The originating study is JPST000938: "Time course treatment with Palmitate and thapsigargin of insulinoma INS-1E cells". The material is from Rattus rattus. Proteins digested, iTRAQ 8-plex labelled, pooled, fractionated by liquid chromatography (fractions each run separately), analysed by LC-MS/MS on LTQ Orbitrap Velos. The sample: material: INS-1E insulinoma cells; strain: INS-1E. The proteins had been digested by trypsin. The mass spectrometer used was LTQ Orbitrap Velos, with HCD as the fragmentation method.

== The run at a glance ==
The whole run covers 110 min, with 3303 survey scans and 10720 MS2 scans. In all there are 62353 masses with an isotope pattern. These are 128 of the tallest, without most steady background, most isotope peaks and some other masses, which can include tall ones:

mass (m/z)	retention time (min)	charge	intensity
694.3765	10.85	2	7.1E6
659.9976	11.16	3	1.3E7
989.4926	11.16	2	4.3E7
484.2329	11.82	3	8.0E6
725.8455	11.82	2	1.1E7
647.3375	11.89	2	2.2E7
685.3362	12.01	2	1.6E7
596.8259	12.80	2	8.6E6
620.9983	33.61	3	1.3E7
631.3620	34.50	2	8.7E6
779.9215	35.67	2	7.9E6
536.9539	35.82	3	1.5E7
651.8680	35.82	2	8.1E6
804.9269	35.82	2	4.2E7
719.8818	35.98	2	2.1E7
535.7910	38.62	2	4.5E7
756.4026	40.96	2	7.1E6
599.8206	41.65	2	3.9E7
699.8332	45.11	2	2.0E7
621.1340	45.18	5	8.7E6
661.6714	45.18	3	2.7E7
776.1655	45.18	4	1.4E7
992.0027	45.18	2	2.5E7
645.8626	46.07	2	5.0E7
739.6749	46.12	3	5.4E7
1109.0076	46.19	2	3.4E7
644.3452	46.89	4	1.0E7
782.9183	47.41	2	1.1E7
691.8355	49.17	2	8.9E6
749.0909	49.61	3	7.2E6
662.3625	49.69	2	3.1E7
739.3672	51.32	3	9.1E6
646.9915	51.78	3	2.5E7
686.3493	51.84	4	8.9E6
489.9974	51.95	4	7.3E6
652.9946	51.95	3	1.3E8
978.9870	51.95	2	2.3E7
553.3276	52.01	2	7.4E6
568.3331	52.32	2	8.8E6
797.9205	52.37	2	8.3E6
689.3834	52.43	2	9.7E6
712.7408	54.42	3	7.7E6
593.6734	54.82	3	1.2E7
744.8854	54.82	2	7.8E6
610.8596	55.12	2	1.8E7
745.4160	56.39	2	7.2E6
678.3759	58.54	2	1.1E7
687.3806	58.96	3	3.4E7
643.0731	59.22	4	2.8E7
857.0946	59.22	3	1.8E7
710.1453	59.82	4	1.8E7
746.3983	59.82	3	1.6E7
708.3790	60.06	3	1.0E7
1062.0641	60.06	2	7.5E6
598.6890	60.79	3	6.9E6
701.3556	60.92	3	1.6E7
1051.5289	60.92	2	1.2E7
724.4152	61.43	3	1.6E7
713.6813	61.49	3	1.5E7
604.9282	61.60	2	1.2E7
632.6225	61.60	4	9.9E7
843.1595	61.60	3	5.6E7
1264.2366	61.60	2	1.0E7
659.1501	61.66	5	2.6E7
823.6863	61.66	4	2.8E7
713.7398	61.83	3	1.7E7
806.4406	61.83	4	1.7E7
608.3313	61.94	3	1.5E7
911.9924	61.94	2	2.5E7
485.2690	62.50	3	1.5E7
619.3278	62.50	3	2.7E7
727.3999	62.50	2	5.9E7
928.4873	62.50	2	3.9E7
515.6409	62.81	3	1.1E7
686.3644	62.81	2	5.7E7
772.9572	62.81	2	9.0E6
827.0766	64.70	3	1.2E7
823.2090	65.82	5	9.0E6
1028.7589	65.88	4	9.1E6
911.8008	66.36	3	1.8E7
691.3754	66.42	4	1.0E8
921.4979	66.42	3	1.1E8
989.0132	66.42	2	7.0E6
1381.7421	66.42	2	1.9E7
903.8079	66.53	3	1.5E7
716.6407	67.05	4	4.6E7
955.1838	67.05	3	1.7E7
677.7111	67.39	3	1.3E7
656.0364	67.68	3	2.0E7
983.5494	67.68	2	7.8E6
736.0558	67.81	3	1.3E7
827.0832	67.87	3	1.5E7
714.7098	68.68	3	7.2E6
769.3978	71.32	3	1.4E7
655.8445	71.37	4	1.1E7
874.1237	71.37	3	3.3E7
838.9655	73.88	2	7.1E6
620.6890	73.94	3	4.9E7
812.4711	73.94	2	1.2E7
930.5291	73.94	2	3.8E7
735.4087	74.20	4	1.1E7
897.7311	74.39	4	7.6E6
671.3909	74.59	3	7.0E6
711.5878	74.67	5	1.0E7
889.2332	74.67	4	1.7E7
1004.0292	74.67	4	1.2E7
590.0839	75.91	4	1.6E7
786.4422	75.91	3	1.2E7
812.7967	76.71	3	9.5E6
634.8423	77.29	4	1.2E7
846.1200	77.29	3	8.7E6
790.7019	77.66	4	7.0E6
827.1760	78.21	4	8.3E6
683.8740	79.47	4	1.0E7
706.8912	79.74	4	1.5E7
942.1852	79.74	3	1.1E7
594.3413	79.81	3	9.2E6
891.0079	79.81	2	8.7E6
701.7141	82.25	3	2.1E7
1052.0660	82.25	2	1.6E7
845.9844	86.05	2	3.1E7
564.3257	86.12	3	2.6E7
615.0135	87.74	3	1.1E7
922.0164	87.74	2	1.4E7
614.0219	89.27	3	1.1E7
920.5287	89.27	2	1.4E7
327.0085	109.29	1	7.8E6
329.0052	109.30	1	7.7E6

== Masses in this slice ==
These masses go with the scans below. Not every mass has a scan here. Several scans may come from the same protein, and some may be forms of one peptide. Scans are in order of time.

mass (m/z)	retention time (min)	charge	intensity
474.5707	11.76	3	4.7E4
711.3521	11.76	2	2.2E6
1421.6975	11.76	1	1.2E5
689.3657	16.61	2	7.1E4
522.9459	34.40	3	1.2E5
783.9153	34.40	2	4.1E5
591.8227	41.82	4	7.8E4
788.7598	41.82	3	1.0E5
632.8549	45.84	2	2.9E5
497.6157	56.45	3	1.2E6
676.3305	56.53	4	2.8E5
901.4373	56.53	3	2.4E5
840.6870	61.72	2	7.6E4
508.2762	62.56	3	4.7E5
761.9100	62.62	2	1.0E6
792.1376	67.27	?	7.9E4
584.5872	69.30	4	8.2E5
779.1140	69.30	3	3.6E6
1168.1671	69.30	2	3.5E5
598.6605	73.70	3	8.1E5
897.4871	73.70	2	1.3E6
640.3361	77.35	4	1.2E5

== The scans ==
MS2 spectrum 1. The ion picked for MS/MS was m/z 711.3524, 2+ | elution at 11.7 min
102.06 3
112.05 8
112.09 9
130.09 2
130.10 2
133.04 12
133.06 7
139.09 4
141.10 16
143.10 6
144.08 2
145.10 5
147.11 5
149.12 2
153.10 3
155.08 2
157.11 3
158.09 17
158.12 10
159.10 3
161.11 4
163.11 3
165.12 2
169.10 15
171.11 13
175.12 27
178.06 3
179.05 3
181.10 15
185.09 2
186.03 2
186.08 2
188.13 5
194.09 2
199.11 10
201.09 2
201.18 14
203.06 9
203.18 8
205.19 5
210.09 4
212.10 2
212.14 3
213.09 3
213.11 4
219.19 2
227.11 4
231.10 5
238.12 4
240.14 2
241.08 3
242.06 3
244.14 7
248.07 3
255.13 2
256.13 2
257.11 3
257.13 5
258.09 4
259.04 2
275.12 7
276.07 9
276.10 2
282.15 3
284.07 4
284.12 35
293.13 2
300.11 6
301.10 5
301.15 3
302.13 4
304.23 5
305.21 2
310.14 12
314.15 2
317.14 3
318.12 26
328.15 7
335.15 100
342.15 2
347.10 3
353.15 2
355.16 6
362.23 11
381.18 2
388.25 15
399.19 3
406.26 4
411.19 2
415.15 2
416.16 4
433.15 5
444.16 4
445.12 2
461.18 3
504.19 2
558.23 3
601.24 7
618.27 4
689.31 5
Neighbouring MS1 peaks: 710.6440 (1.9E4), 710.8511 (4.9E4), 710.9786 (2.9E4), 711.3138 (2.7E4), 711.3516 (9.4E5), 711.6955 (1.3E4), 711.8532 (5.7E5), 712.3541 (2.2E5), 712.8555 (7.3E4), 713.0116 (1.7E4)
What each peak is: 175.12: y1 +R, 335.15: y2 +C[Carbamidomethyl], 618.27: y5 +PAD, 689.31: y6 +A, 406.26: b1 +[iTRAQ8plex]-T, 157.11: y1-H2O, 158.09: y1-NH3, 317.14: y2-H2O, 318.12: y2-NH3, 433.15: y3-NH3, 504.19: y4-NH3, 601.24: y5-NH3, 240.14: internal APA, 284.12: internal PAD, 302.13: internal TEA, 310.14: internal PTE-H2O, 328.15: internal PTE, 347.10: internal ADC[Carbamidomethyl], 355.16: internal APAD, 399.19: internal PTEA, 444.16: internal PADC[Carbamidomethyl], 102.06: immonium E, 112.09: immonium R-NH3, 133.04: immonium C(cam), 305.21: cleaved tag
Candidate peptides:
- [iTRAQ8plex]-TPTEAPADC[Carbamidomethyl]R 0.99
From: E3 ubiquitin-protein ligase HUWE1 (Huwe1, P51593, Rattus norvegicus)

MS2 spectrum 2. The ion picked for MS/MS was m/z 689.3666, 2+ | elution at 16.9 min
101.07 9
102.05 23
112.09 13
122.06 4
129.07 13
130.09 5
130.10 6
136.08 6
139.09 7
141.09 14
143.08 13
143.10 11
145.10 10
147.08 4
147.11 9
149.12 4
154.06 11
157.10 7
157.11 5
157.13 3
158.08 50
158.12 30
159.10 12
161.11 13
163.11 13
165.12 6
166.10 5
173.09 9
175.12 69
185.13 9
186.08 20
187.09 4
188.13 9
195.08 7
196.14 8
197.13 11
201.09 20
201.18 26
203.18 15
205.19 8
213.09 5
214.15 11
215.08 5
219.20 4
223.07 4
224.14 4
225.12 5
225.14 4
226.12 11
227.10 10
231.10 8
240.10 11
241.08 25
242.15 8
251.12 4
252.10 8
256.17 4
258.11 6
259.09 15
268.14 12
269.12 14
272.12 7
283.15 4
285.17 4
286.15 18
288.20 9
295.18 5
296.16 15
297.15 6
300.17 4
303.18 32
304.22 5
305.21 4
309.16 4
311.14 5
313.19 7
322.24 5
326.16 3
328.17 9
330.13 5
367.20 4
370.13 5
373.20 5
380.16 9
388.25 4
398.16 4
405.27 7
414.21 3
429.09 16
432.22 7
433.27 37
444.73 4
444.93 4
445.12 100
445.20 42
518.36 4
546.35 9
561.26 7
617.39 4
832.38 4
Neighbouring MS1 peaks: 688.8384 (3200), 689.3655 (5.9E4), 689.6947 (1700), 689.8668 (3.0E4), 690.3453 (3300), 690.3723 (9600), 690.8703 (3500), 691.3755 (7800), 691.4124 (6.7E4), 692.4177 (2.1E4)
What each peak is: 175.12: y1 +R, 303.18: y2 +Q, 432.22: y3 +E, 561.26: y4 +E, 832.38: y7 +AAE, 433.27: b1 +[iTRAQ8plex]-Q, 546.35: b2 +L, 617.39: b3 +A, 157.11: y1-H2O, 285.17: y2-H2O, 286.15: y2-NH3, 414.21: y3-H2O, 405.27: a1, 518.36: a2, 101.07: immonium Q, 102.05: immonium E, 112.09: immonium R-NH3, 305.21: cleaved tag
Candidate peptides:
- [iTRAQ8plex]-QLAAEEEQR 0.99
From: Plectin (Plec, P30427, Rattus norvegicus)

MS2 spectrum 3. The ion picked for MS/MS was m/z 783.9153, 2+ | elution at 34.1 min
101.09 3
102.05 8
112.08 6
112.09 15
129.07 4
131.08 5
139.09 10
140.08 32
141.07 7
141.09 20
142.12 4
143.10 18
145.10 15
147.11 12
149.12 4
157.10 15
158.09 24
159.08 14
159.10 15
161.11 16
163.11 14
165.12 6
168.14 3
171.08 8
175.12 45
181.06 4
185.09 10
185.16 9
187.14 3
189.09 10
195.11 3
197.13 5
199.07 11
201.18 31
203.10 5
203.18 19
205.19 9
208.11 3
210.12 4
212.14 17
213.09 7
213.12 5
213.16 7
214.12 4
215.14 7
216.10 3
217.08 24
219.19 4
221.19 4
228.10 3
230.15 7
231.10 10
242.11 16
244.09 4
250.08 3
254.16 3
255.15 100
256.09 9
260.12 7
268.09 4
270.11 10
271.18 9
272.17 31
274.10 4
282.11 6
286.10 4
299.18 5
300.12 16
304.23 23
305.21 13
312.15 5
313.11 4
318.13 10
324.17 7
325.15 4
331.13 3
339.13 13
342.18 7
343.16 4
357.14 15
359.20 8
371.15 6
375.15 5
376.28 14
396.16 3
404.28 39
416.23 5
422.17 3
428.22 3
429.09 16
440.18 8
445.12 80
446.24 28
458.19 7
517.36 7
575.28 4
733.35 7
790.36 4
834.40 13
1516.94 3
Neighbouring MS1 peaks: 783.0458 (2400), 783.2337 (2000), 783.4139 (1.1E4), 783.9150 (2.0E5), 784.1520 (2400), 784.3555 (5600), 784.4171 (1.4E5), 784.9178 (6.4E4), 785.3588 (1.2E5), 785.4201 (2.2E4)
What each peak is: 175.12: y1 +R, 272.17: y2 +P, 359.20: y3 +S, 446.24: y4 +S, 575.28: y5 +E, 733.35: y7 +GT, 834.40: y8 +T, 404.28: b1 +[iTRAQ8plex]-V, 517.36: b2 +L, 158.09: y1-NH3, 254.16: y2-H2O, 255.15: y2-NH3, 342.18: y3-NH3, 428.22: y4-H2O, 376.28: a1, 242.11: internal TGT-H2O, 256.09: internal DTG-H2O, 260.12: internal TGT, 274.10: internal DTG, 300.12: internal TDT-H2O, 318.13: internal TDT, 375.15: internal TDTG, 102.05: immonium E, 112.09: immonium R-NH3, 305.21: cleaved tag
Candidate peptides:
- [iTRAQ8plex]-VLTDTGTESSPR 0.99
From: Exosome complex component RRP46 (Exosc5, B2RZ47, Rattus norvegicus)

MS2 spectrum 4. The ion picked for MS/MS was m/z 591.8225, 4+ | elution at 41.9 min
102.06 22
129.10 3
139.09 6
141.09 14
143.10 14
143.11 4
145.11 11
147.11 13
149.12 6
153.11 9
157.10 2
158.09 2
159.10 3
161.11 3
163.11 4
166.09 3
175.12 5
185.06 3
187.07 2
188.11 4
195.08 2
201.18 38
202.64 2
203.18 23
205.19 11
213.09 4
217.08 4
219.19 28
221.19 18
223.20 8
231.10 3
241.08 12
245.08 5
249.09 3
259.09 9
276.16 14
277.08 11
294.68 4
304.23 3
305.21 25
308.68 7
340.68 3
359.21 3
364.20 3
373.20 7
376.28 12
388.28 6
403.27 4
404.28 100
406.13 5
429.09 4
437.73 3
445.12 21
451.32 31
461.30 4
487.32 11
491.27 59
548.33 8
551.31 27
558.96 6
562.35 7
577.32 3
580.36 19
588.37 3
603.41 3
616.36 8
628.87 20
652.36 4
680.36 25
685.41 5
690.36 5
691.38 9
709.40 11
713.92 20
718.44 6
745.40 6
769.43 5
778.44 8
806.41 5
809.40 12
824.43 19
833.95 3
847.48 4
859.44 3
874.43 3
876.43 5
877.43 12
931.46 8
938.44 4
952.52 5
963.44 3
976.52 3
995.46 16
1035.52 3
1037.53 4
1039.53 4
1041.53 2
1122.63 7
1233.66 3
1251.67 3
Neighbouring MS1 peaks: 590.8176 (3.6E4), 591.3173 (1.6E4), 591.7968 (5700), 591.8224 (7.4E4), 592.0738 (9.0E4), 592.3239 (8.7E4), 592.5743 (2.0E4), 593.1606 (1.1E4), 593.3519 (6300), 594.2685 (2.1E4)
What each peak is: 451.32: y1 +K[iTRAQ8plex], 580.36: y2 +E, 709.40: y3 +E, 824.43: y4 +D, 628.87: y5++ +K[iTRAQ8plex], 685.41: y6++ +L, 713.92: y7++ +G, 778.44: y8++ +E, 404.28: b1 +[iTRAQ8plex]-V, 551.31: b2 +M[Oxidation], 680.36: b3 +E, 809.40: b4 +E, 938.44: b5 +E, 995.46: b6 +G, 562.35: y2-H2O, 806.41: y4-H2O, 769.43: y8-H2O++, 833.95: y9-H2O++, 487.32: b2-CH4SO, 616.36: b3-CH4SO, 745.40: b4-CH4SO, 874.43: b5-CH4SO, 931.46: b6-CH4SO, 652.36: a3, 406.13: internal M[Oxidation]EE, 603.41: internal GLK[iTRAQ8plex], 718.44: internal GLK[iTRAQ8plex]D, 102.06: immonium E, 305.21: cleaved tag
Candidate peptides:
- [iTRAQ8plex]-VM[Oxidation]EEEGLK[iTRAQ8plex]DEEK[iTRAQ8plex] 0.99
From: non-specific serine/threonine protein kinase (Stk38, A0A8I6GKQ3, Rattus norvegicus)

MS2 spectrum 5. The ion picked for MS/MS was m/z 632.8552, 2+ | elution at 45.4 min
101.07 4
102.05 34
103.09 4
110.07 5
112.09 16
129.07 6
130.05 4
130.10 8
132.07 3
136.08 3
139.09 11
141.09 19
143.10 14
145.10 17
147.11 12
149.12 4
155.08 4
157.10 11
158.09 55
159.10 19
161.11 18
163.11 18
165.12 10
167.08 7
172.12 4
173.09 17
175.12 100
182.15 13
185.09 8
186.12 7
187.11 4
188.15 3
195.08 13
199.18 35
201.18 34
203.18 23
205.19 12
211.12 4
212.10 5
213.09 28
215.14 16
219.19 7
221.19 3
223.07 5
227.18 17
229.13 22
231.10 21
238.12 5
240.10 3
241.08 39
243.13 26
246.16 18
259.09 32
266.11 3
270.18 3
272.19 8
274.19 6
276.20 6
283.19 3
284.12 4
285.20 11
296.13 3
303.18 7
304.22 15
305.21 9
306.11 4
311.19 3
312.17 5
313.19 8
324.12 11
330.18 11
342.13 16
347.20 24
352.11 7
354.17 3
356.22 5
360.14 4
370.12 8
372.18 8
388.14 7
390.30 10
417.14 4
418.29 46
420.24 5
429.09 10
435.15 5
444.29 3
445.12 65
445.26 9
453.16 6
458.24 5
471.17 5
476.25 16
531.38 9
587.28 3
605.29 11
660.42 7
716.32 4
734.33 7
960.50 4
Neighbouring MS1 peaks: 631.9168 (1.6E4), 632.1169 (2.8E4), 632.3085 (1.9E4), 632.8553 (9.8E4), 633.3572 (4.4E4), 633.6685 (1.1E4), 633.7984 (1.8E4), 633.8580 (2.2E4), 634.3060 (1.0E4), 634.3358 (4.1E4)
What each peak is: 175.12: y1 +R, 246.16: y2 +A, 347.20: y3 +T, 476.25: y4 +E, 605.29: y5 +E, 734.33: y6 +E, 418.29: b1 +[iTRAQ8plex]-L, 531.38: b2 +I, 660.42: b3 +E, 158.09: y1-NH3, 229.13: y2-NH3, 330.18: y3-NH3, 458.24: y4-H2O, 587.28: y5-H2O, 716.32: y6-H2O, 390.30: a1, 342.13: internal EET-H2O, 354.17: internal IEE-H2O, 360.14: internal EET, 370.12: internal EEE-H2O, 372.18: internal IEE, 388.14: internal EEE, 102.05: immonium E, 112.09: immonium R-NH3, 305.21: cleaved tag
Candidate peptides:
- [iTRAQ8plex]-LIEEETAR 0.99
From: Arginine and glutamate-rich protein 1 (Arglu1, Q5BJT0, Rattus norvegicus)

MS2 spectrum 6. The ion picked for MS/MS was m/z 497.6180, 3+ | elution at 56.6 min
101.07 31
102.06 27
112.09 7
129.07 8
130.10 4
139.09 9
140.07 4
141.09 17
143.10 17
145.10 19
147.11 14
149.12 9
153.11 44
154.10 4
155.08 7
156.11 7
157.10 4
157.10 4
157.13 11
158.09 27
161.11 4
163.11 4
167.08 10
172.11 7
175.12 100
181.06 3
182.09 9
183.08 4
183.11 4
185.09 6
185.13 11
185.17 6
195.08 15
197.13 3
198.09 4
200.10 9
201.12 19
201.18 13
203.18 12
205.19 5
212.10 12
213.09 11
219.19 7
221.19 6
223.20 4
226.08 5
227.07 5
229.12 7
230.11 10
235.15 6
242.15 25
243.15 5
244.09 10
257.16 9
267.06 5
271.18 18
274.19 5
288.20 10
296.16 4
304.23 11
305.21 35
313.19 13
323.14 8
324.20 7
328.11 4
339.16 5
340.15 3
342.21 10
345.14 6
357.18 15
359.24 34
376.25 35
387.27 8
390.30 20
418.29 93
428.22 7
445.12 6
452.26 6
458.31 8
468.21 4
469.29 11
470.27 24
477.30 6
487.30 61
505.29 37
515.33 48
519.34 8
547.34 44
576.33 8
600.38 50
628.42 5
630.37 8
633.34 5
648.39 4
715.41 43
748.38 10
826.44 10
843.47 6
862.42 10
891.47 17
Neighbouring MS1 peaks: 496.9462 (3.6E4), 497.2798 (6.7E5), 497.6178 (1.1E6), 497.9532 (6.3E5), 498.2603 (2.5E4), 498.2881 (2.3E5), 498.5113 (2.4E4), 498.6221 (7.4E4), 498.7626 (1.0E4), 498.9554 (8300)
What each peak is: 175.12: y1 +R, 288.20: y2 +L, 359.24: y3 +A, 487.30: y4 +Q, 600.38: y5 +I, 715.41: y6 +D, 843.47: y7 +Q, 418.29: b1 +[iTRAQ8plex]-I, 547.34: b2 +E, 648.39: b3 +T, 891.47: b5 +QD, 158.09: y1-NH3, 271.18: y2-NH3, 342.21: y3-NH3, 469.29: y4-H2O, 470.27: y4-NH3, 826.44: y7-NH3, 630.37: b3-H2O, 390.30: a1, 519.34: a2, 157.13: internal AL-CO, 172.11: internal QA-CO, 185.13: internal AL, 200.10: internal QA, 201.12: internal DI-CO, 212.10: internal TQ-H2O, 229.12: internal DI, 230.11: internal TQ, 242.15: internal IQ, 244.09: internal QD, 313.19: internal IQA, 345.14: internal TQD, 357.18: internal QDI, 428.22: internal DIQA, 101.07: immonium Q, 102.06: immonium E, 112.09: immonium R-NH3, 305.21: cleaved tag, 243.15: internal IQ 13C
Candidate peptides:
- [iTRAQ8plex]-IETQDIQALR 0.99
From: Malic enzyme (Me2, A0A0G2K502, Rattus norvegicus)
Another precursor seems to contribute: [iTRAQ8plex]-AEAGDNLGALVR, 3+, precursor 497.28. Ions: 274.19: y2, 387.27: y3, 458.31: y4, 505.29: b2, 515.33: y5, 576.33: b3, 628.42: y6, 633.34: b4, 748.38: b5, 862.42: b6

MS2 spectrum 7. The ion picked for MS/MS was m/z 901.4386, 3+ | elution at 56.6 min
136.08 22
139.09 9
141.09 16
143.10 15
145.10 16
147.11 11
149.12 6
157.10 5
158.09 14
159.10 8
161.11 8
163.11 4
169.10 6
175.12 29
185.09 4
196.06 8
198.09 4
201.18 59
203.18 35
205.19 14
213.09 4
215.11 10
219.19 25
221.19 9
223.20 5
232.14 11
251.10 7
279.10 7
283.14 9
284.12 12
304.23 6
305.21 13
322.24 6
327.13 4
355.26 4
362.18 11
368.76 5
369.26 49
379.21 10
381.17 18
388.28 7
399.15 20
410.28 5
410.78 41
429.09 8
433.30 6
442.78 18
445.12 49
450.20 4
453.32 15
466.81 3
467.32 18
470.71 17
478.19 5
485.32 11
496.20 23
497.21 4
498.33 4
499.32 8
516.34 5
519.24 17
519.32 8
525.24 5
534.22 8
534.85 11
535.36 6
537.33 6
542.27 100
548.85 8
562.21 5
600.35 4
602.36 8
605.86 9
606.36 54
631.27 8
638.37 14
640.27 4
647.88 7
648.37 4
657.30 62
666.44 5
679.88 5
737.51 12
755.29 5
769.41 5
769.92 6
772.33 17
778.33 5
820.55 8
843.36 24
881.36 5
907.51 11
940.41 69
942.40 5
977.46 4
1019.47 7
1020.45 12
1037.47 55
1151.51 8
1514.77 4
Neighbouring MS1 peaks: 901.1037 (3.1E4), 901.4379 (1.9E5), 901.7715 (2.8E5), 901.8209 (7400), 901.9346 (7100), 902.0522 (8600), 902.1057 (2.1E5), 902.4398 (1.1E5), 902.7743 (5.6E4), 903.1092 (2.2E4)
What each peak is: 175.12: y1 +R, 232.14: y2 +G, 379.21: y3 +F, 542.27: y4 +Y, 657.30: y5 +D, 772.33: y6 +D, 843.36: y7 +A, 940.41: y8 +P, 470.71: y8++, 1037.47: y9 +P, 519.24: y9++, 1151.51: y10 +N, 737.51: b1 +[iTRAQ8plex]-K[iTRAQ8plex], 369.26: b1++, 442.78: b2++ +M[Oxidation], 499.32: b3++ +L, 638.37: b5++ +YD, 158.09: y1-NH3, 215.11: y2-NH3, 362.18: y3-NH3, 525.24: y4-NH3, 640.27: y5-NH3, 1019.47: y9-H2O, 1020.45: y9-NH3, 820.55: b2-CH4SO, 169.10: internal PA, 251.10: internal YD-CO, 279.10: internal YD, 284.12: internal PAD, 381.17: internal PPAD, 399.15: internal PADD, 496.20: internal PPADD, 562.21: internal PADDY, 136.08: immonium Y, 305.21: cleaved tag, 497.21: internal PPADD 13C
Candidate peptides:
- [iTRAQ8plex]-K[iTRAQ8plex]M[Oxidation]LYDM[Oxidation]ENPPADDYFGR 0.99
From: Lipoma-preferred partner homolog (Lpp, Q5XI07, Rattus norvegicus)

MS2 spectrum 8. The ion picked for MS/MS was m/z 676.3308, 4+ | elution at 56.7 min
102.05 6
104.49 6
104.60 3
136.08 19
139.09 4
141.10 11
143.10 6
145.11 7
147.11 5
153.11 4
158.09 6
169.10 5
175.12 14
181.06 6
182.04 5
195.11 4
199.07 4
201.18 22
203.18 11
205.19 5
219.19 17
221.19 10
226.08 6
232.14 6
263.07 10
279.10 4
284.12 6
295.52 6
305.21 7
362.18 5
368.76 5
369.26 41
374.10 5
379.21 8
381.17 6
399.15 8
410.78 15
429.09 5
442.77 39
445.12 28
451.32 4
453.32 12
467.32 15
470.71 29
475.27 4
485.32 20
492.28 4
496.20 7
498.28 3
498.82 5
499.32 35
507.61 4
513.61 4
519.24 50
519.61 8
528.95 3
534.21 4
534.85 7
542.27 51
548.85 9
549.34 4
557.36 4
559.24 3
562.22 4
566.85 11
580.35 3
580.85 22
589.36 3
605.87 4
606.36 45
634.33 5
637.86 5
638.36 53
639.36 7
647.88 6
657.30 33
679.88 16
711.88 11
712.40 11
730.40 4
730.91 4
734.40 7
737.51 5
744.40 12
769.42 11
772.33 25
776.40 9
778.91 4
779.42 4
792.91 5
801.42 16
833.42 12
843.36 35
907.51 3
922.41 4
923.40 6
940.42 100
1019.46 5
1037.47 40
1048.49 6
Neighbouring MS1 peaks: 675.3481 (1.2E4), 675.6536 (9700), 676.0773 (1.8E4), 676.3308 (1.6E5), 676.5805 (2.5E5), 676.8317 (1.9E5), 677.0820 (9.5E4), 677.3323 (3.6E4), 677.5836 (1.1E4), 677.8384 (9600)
Same neutral mass as scan 7, in a different charge state and at about the same time. Recurring here: that scan's y4, y5, y6, y7, y8, y8++, y9 and y9++.
What each peak is: 175.12: y1 +R, 232.14: y2 +G, 379.21: y3 +F, 542.27: y4 +Y, 657.30: y5 +D, 772.33: y6 +D, 843.36: y7 +A, 940.42: y8 +P, 470.71: y8++, 1037.47: y9 +P, 519.24: y9++, 737.51: b1 +[iTRAQ8plex]-K[iTRAQ8plex], 369.26: b1++, 442.77: b2++ +M[Oxidation], 499.32: b3++ +L, 580.85: b4++ +Y, 638.36: b5++ +D, 711.88: b6++ +M[Oxidation], 776.40: b7++ +E, 833.42: b8++ +N, 158.09: y1-NH3, 362.18: y3-NH3, 922.41: y8-H2O, 1019.46: y9-H2O, 141.10: internal PA-CO, 169.10: internal PA, 195.11: internal PP, 263.07: internal DM[Oxidation], 279.10: internal YD, 284.12: internal PAD, 381.17: internal PPAD, 399.15: internal PADD, 496.20: internal PPADD, 562.22: internal PADDY, 102.05: immonium E, 136.08: immonium Y, 305.21: cleaved tag
Candidate peptides:
- [iTRAQ8plex]-K[iTRAQ8plex]M[Oxidation]LYDM[Oxidation]ENPPADDYFGR 0.99
From: Lipoma-preferred partner homolog (Lpp, Q5XI07, Rattus norvegicus)

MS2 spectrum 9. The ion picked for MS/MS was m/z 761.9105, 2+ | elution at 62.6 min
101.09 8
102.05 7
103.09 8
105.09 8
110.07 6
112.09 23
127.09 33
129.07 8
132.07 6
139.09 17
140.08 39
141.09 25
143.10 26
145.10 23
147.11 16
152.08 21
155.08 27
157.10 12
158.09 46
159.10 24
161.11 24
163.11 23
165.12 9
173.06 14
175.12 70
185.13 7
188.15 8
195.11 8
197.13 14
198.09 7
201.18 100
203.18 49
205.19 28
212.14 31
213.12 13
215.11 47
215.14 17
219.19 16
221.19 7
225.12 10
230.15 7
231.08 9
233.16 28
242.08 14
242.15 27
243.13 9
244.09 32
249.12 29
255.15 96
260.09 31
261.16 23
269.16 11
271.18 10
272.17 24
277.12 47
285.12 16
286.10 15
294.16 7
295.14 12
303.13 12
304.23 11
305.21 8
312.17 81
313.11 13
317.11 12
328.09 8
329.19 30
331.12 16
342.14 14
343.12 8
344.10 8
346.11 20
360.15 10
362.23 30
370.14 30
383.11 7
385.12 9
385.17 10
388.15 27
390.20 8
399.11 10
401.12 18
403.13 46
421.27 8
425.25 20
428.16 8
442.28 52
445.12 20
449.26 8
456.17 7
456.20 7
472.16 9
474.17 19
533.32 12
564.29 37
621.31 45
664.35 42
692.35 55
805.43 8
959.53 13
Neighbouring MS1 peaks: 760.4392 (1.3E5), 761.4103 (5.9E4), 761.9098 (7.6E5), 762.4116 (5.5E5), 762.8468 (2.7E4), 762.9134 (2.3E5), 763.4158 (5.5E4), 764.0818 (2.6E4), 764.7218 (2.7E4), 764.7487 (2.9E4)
What each peak is: 175.12: y1 +R, 272.17: y2 +P, 329.19: y3 +G, 442.28: y4 +L, 959.53: y9, 362.23: b1 +[iTRAQ8plex]-G, 449.26: b2 +S, 564.29: b3 +D, 621.31: b4 +G, 692.35: b5 +A, 805.43: b6 +I, 158.09: y1-NH3, 255.15: y2-NH3, 312.17: y3-NH3, 425.25: y4-NH3, 421.27: a2, 664.35: a5, 242.08: internal SDG-H2O, 242.15: internal GAI, 244.09: internal DGA, 260.09: internal SDG, 331.12: internal SDGA, 390.20: internal IFE, 102.05: immonium E, 112.09: immonium R-NH3, 305.21: cleaved tag
Candidate peptides:
- [iTRAQ8plex]-GSDGAIFELGPR 0.99
From: Amine oxidase (Ppox, D3ZVN7, Rattus norvegicus)

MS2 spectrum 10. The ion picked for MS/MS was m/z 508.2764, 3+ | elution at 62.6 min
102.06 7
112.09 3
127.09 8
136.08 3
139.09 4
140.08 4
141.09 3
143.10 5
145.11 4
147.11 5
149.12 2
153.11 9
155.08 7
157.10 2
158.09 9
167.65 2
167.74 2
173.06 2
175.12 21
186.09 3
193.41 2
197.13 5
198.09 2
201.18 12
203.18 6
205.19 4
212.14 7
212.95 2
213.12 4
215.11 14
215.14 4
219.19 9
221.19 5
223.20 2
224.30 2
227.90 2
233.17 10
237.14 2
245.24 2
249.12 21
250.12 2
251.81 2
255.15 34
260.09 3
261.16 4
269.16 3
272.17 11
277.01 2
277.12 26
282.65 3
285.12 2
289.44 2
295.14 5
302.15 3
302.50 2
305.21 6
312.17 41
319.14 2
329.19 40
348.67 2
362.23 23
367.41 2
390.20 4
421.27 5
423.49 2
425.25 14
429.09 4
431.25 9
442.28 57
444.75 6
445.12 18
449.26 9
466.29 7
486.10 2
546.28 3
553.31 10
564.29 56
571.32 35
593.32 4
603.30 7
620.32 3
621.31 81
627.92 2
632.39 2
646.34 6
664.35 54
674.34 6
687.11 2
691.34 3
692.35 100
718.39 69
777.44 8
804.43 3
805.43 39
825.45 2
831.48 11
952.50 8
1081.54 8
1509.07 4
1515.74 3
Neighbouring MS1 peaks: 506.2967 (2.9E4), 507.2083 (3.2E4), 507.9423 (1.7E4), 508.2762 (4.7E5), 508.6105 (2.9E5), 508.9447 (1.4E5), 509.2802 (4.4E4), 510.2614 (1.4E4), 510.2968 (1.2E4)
Same neutral mass as scan 9, in a different charge state and at about the same time. Recurring here: that scan's b3, b4, b5, b6, y1, y2, y3 and y4.
What each peak is: 175.12: y1 +R, 272.17: y2 +P, 329.19: y3 +G, 442.28: y4 +L, 571.32: y5 +E, 718.39: y6 +F, 831.48: y7 +I, 362.23: b1 +[iTRAQ8plex]-G, 449.26: b2 +S, 564.29: b3 +D, 621.31: b4 +G, 692.35: b5 +A, 805.43: b6 +I, 952.50: b7 +F, 1081.54: b8 +E, 157.10: y1-H2O, 158.09: y1-NH3, 255.15: y2-NH3, 312.17: y3-NH3, 425.25: y4-NH3, 553.31: y5-H2O, 431.25: b2-H2O, 546.28: b3-H2O, 603.30: b4-H2O, 674.34: b5-H2O, 421.27: a2, 593.32: a4, 664.35: a5, 777.44: a6, 127.09: internal GP-CO, 155.08: internal GP, 173.06: internal DG, 233.17: internal IF-CO, 249.12: internal FE-CO, 260.09: internal SDG, 261.16: internal IF, 277.12: internal FE, 390.20: internal IFE, 102.06: immonium E, 112.09: immonium R-NH3, 305.21: cleaved tag, 250.12: internal FE-CO 13C
Candidate peptides:
- [iTRAQ8plex]-GSDGAIFELGPR 0.99
From: Amine oxidase (Ppox, D3ZVN7, Rattus norvegicus)

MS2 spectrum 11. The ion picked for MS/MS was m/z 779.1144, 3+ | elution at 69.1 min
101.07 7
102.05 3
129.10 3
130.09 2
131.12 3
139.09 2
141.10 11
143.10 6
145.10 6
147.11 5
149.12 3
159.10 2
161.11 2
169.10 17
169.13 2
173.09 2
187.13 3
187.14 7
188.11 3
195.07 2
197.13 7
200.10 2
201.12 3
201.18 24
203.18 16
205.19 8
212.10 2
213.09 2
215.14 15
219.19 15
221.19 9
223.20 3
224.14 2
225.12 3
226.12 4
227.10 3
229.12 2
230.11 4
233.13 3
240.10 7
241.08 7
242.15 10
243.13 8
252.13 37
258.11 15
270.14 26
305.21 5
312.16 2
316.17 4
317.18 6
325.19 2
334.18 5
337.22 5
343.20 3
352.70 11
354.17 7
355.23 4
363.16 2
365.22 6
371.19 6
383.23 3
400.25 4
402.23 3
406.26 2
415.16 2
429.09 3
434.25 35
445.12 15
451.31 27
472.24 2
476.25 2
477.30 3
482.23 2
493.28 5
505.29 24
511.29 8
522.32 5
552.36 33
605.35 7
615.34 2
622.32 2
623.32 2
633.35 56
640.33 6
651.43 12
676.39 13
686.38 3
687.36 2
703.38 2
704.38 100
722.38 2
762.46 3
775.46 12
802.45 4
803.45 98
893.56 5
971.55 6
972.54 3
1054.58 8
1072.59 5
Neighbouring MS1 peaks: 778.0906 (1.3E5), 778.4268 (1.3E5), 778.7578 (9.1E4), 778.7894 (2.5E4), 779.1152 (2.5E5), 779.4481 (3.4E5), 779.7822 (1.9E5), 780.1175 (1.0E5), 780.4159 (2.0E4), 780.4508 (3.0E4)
What each peak is: 451.31: y1 +K[iTRAQ8plex], 552.36: y2 +T, 651.43: y3 +V, 893.56: y5 +LE, 434.25: b1 +[iTRAQ8plex]-E, 505.29: b2 +A, 633.35: b3 +Q, 704.38: b4 +A, 803.45: b5 +V, 971.55: b7 +PA, 1072.59: b8 +T, 762.46: y4-H2O, 615.34: b3-H2O, 686.38: b4-H2O, 687.36: b4-NH3, 1054.58: b8-H2O, 406.26: a1, 477.30: a2, 605.35: a3, 676.39: a4, 775.46: a5, 141.10: internal PA-CO, 169.10: internal PA, 169.13: internal VP-CO, 173.09: internal AT, 187.14: internal TL-CO, 197.13: internal VP, 200.10: internal AQ, 201.12: internal VT, 215.14: internal TL, 225.12: internal EL-H2O, 229.12: internal EV, 230.11: internal QE-CO, 240.10: internal QE-H2O, 242.15: internal LQ, 243.13: internal EL, 252.13: internal PAT-H2O, 258.11: internal QE, 270.14: internal PAT, 325.19: internal TLQ-H2O, 343.20: internal TLQ, 371.19: internal LQE, 383.23: internal PATL, 472.24: internal TLQE, 511.29: internal PATLQ, 640.33: internal PATLQE, 101.07: immonium Q, 102.05: immonium E, 305.21: cleaved tag, 972.54: b7 13C
Candidate peptides:
- [iTRAQ8plex]-EAQAVPATLQELEVTK[iTRAQ8plex] 0.99
From: Plectin (Plec, P30427, Rattus norvegicus)

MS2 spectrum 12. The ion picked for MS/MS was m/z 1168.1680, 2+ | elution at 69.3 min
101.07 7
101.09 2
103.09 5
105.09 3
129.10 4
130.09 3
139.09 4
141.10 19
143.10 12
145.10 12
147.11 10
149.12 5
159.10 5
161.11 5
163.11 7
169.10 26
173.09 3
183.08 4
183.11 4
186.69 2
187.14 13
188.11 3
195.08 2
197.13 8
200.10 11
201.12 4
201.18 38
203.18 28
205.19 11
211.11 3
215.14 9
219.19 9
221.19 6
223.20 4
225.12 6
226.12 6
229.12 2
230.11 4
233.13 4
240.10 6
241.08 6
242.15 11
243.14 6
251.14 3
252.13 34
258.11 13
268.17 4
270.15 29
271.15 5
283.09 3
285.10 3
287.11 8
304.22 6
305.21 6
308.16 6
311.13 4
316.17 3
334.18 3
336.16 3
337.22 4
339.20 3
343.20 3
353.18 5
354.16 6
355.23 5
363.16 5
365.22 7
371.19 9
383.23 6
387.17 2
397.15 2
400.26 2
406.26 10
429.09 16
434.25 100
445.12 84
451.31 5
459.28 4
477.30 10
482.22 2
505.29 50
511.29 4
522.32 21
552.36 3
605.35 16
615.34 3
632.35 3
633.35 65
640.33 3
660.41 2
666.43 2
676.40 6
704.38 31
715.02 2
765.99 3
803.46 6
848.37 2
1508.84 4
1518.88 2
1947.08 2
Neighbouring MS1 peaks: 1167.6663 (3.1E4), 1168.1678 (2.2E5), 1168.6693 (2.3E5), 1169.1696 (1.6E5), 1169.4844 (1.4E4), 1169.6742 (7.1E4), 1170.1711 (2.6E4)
Same neutral mass as scan 11, at another charge and at about the same time. Recurring here: that scan's b1, b2, b3, b4, b5, y1 and y2.
What each peak is: 451.31: y1 +K[iTRAQ8plex], 552.36: y2 +T, 434.25: b1 +[iTRAQ8plex]-E, 505.29: b2 +A, 633.35: b3 +Q, 704.38: b4 +A, 803.46: b5 +V, 615.34: b3-H2O, 406.26: a1, 477.30: a2, 605.35: a3, 676.40: a4, 252.13: internal PAT-H2O, 268.17: internal AVP, 270.15: internal PAT, 339.20: internal AVPA, 343.20: internal TLQ, 353.18: internal LQE-H2O, 371.19: internal LQE, 383.23: internal PATL, 511.29: internal PATLQ, 640.33: internal PATLQE, 101.07: immonium Q, 305.21: cleaved tag, 271.15: internal PAT 13C
Candidate peptides:
- [iTRAQ8plex]-EAQAVPATLQELEVTK[iTRAQ8plex] 0.90
From: Plectin (Plec, P30427, Rattus norvegicus)

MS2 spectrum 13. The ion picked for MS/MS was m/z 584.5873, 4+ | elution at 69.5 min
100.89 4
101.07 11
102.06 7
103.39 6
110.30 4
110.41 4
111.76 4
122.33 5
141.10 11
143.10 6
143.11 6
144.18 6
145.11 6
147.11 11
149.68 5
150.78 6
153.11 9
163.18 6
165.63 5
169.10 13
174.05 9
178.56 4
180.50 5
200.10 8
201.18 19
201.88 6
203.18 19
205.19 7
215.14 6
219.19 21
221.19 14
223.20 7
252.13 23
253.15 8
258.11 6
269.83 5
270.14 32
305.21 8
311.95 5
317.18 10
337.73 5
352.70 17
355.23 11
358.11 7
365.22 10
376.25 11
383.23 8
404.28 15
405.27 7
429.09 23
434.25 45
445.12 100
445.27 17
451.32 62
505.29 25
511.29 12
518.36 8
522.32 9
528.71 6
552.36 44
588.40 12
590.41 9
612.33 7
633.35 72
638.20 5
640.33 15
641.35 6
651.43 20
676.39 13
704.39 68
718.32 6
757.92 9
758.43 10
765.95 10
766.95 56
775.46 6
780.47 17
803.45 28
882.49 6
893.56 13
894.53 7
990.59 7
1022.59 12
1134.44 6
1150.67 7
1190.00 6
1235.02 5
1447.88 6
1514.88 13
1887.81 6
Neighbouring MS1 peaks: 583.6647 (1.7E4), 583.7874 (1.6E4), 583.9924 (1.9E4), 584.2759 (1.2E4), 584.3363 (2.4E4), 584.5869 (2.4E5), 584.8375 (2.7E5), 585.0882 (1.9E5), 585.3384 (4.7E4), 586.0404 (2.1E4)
Same neutral mass as scan 11, at another charge and at about the same time. Recurring here: that scan's b2, b3, b4, b5, y1, y2, y3 and y5.
What each peak is: 451.32: y1 +K[iTRAQ8plex], 552.36: y2 +T, 651.43: y3 +V, 780.47: y4 +E, 893.56: y5 +L, 1022.59: y6 +E, 1150.67: y7 +Q, 766.95: y11++, 434.25: b1 +[iTRAQ8plex]-E, 505.29: b2 +A, 633.35: b3 +Q, 704.39: b4 +A, 803.45: b5 +V, 1514.88: y11-H2O, 758.43: y11-NH3++, 882.49: b6-H2O, 676.39: a4, 775.46: a5, 252.13: internal PAT-H2O, 270.14: internal PAT, 383.23: internal PATL, 511.29: internal PATLQ, 640.33: internal PATLQE, 101.07: immonium Q, 102.06: immonium E, 305.21: cleaved tag
Candidate peptides:
- [iTRAQ8plex]-EAQAVPATLQELEVTK[iTRAQ8plex] 0.99
From: Plectin (Plec, P30427, Rattus norvegicus)

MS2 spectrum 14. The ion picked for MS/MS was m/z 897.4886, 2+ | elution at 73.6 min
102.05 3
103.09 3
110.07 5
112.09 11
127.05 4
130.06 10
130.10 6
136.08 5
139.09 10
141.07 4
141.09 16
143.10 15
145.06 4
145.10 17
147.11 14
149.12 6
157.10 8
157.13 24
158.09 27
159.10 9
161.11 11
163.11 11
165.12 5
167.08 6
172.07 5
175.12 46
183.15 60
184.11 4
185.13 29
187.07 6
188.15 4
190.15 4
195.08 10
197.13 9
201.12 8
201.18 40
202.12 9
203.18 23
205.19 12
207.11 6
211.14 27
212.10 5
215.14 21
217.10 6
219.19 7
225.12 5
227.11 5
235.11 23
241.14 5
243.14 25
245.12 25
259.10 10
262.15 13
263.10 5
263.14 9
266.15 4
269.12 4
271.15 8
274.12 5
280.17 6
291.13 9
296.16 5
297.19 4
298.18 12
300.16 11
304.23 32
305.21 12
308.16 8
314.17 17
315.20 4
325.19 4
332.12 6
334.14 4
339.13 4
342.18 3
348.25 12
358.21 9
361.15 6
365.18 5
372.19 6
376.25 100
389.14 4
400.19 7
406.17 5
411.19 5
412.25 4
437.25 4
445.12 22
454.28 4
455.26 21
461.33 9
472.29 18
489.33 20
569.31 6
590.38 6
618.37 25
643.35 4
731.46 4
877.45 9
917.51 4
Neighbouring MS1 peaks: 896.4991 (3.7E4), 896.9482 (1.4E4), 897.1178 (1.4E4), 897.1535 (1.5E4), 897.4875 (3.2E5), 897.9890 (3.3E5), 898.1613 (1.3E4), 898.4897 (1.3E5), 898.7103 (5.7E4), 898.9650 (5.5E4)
What each peak is: 175.12: y1 +R, 262.15: y2 +S, 472.29: y4 +PL, 643.35: y6 +GN, 877.45: y8 +FS, 376.25: b1 +[iTRAQ8plex]-A, 489.33: b2 +L, 618.37: b3 +E, 731.46: b4 +I, 917.51: b6 +AD, 158.09: y1-NH3, 245.12: y2-NH3, 358.21: y3-NH3, 454.28: y4-H2O, 455.26: y4-NH3, 569.31: y5-NH3, 348.25: a1, 461.33: a2, 590.38: a3, 259.10: internal SGN, 269.12: internal GNP, 280.17: internal PLS-H2O, 296.16: internal EIA-H2O, 298.18: internal PLS, 300.16: internal IAD, 314.17: internal EIA, 325.19: internal NPL, 334.14: internal ADF, 406.17: internal FSGN, 102.05: immonium E, 112.09: immonium R-NH3, 305.21: cleaved tag
Candidate peptides:
- [iTRAQ8plex]-ALEIADFSGNPLSR 0.99
From: Scribble planar cell polarity protein (Scrib, A0ABK0LKA1, Rattus norvegicus)

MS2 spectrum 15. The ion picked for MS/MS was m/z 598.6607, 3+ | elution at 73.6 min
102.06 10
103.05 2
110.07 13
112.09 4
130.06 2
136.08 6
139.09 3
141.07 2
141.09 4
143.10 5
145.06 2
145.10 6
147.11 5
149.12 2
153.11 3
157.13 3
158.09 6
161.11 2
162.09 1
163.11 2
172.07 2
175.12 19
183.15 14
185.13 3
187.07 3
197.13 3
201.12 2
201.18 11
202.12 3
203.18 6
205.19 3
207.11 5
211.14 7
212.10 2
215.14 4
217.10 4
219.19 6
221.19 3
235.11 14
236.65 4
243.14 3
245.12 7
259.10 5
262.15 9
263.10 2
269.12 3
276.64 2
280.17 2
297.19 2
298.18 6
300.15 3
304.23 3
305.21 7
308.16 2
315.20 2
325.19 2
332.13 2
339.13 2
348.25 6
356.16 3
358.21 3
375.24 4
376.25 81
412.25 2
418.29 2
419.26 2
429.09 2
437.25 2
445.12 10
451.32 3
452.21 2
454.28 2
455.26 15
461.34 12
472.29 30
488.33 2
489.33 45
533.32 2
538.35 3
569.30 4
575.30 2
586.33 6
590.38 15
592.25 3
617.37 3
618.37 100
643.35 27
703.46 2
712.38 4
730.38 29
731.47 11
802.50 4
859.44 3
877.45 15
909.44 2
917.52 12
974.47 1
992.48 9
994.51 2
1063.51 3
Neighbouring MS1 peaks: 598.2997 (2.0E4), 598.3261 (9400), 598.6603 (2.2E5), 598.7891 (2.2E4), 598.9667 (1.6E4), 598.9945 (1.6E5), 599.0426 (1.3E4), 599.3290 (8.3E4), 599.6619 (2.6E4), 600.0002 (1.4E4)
Same neutral mass as scan 14, in a different charge state and at about the same time. The peaks in common include scan 14's b3, b4, b6, y1, y2, y4, y6 and y8.
What each peak is: 175.12: y1 +R, 262.15: y2 +S, 375.24: y3 +L, 472.29: y4 +P, 236.65: y4++, 586.33: y5 +N, 643.35: y6 +G, 730.38: y7 +S, 877.45: y8 +F, 992.48: y9 +D, 1063.51: y10 +A, 376.25: b1 +[iTRAQ8plex]-A, 489.33: b2 +L, 618.37: b3 +E, 731.47: b4 +I, 802.50: b5 +A, 917.52: b6 +D, 158.09: y1-NH3, 245.12: y2-NH3, 358.21: y3-NH3, 454.28: y4-H2O, 455.26: y4-NH3, 569.30: y5-NH3, 712.38: y7-H2O, 859.44: y8-H2O, 974.47: y9-H2O, 348.25: a1, 461.34: a2, 590.38: a3, 703.46: a4, 145.06: internal SG, 157.13: internal IA-CO, 172.07: internal GN, 183.15: internal PL-CO, 185.13: internal IA, 187.07: internal AD, 201.12: internal LS, 207.11: internal FS-CO, 211.14: internal PL, 212.10: internal NP, 215.14: internal LE-CO, 217.10: internal FS-H2O, 235.11: internal FS, 243.14: internal LE, 259.10: internal SGN, 263.10: internal DF, 269.12: internal GNP, 280.17: internal PLS-H2O, 298.18: internal PLS, 300.15: internal IAD, 325.19: internal NPL, 356.16: internal SGNP, 102.06: immonium E, 112.09: immonium R-NH3, 305.21: cleaved tag
Candidate peptides:
- [iTRAQ8plex]-ALEIADFSGNPLSR 0.99
From: Scribble planar cell polarity protein (Scrib, A0ABK0LKA1, Rattus norvegicus)

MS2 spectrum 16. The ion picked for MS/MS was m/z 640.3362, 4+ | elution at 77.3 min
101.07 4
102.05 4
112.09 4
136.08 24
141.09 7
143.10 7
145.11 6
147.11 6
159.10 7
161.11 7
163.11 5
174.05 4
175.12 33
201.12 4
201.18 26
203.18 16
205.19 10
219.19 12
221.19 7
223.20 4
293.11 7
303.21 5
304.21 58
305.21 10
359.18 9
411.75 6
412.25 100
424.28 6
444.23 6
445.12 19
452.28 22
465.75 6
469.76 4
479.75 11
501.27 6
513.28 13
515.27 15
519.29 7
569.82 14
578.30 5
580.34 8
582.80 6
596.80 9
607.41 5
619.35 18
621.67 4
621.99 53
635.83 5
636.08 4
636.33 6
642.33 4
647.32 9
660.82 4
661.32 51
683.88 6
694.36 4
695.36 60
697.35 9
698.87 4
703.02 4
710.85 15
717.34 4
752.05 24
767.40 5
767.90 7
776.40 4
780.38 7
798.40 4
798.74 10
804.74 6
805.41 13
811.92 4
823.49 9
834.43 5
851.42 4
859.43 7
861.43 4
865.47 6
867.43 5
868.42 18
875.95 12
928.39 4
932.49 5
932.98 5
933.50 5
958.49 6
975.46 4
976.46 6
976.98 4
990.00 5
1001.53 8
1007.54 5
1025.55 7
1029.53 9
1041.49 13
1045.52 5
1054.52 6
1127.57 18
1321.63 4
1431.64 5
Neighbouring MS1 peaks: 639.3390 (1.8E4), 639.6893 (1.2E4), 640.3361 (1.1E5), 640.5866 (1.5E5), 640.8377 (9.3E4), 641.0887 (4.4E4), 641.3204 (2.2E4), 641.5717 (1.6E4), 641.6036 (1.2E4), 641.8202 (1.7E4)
What each peak is: nothing assigned
Candidate peptides: no reliable match

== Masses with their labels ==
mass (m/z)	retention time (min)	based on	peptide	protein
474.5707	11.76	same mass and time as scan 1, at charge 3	[iTRAQ8plex]-TPTEAPADC[Carbamidomethyl]R	Huwe1
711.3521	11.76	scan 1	[iTRAQ8plex]-TPTEAPADC[Carbamidomethyl]R	Huwe1
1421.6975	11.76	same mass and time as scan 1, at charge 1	[iTRAQ8plex]-TPTEAPADC[Carbamidomethyl]R	Huwe1
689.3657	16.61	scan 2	[iTRAQ8plex]-QLAAEEEQR	Plec
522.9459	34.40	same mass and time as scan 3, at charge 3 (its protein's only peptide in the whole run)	[iTRAQ8plex]-VLTDTGTESSPR	Exosc5 (rests on one peptide)
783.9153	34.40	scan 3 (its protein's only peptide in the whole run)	[iTRAQ8plex]-VLTDTGTESSPR	Exosc5 (rests on one peptide)
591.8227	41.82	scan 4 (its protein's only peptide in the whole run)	[iTRAQ8plex]-VM[Oxidation]EEEGLK[iTRAQ8plex]DEEK[iTRAQ8plex]	Stk38 (rests on one peptide)
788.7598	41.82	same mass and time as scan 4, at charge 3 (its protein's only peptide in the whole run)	[iTRAQ8plex]-VM[Oxidation]EEEGLK[iTRAQ8plex]DEEK[iTRAQ8plex]	Stk38 (rests on one peptide)
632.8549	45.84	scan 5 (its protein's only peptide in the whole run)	[iTRAQ8plex]-LIEEETAR	Arglu1 (rests on one peptide)
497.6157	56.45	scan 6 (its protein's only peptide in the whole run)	[iTRAQ8plex]-IETQDIQALR	Me2 (rests on one peptide)
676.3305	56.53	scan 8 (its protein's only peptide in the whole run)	[iTRAQ8plex]-K[iTRAQ8plex]M[Oxidation]LYDM[Oxidation]ENPPADDYFGR	Lpp (rests on one peptide)
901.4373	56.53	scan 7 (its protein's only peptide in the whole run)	[iTRAQ8plex]-K[iTRAQ8plex]M[Oxidation]LYDM[Oxidation]ENPPADDYFGR	Lpp (rests on one peptide)
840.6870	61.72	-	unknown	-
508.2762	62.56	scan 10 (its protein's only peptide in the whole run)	[iTRAQ8plex]-GSDGAIFELGPR	Ppox (rests on one peptide)
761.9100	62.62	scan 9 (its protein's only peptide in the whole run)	[iTRAQ8plex]-GSDGAIFELGPR	Ppox (rests on one peptide)
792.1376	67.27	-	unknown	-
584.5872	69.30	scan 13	[iTRAQ8plex]-EAQAVPATLQELEVTK[iTRAQ8plex]	Plec
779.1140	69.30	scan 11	[iTRAQ8plex]-EAQAVPATLQELEVTK[iTRAQ8plex]	Plec
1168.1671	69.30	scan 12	[iTRAQ8plex]-EAQAVPATLQELEVTK[iTRAQ8plex]	Plec
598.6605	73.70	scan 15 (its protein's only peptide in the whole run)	[iTRAQ8plex]-ALEIADFSGNPLSR	Scrib (rests on one peptide)
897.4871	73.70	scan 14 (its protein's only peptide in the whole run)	[iTRAQ8plex]-ALEIADFSGNPLSR	Scrib (rests on one peptide)
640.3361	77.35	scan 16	unknown	-

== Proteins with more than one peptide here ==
- Scans 2, 11, 12 and 13: 2 peptides of Plectin (Plec, P30427, Rattus norvegicus). These scans cover residues 1254-1269 and 2114-2122 of its 4687 residues.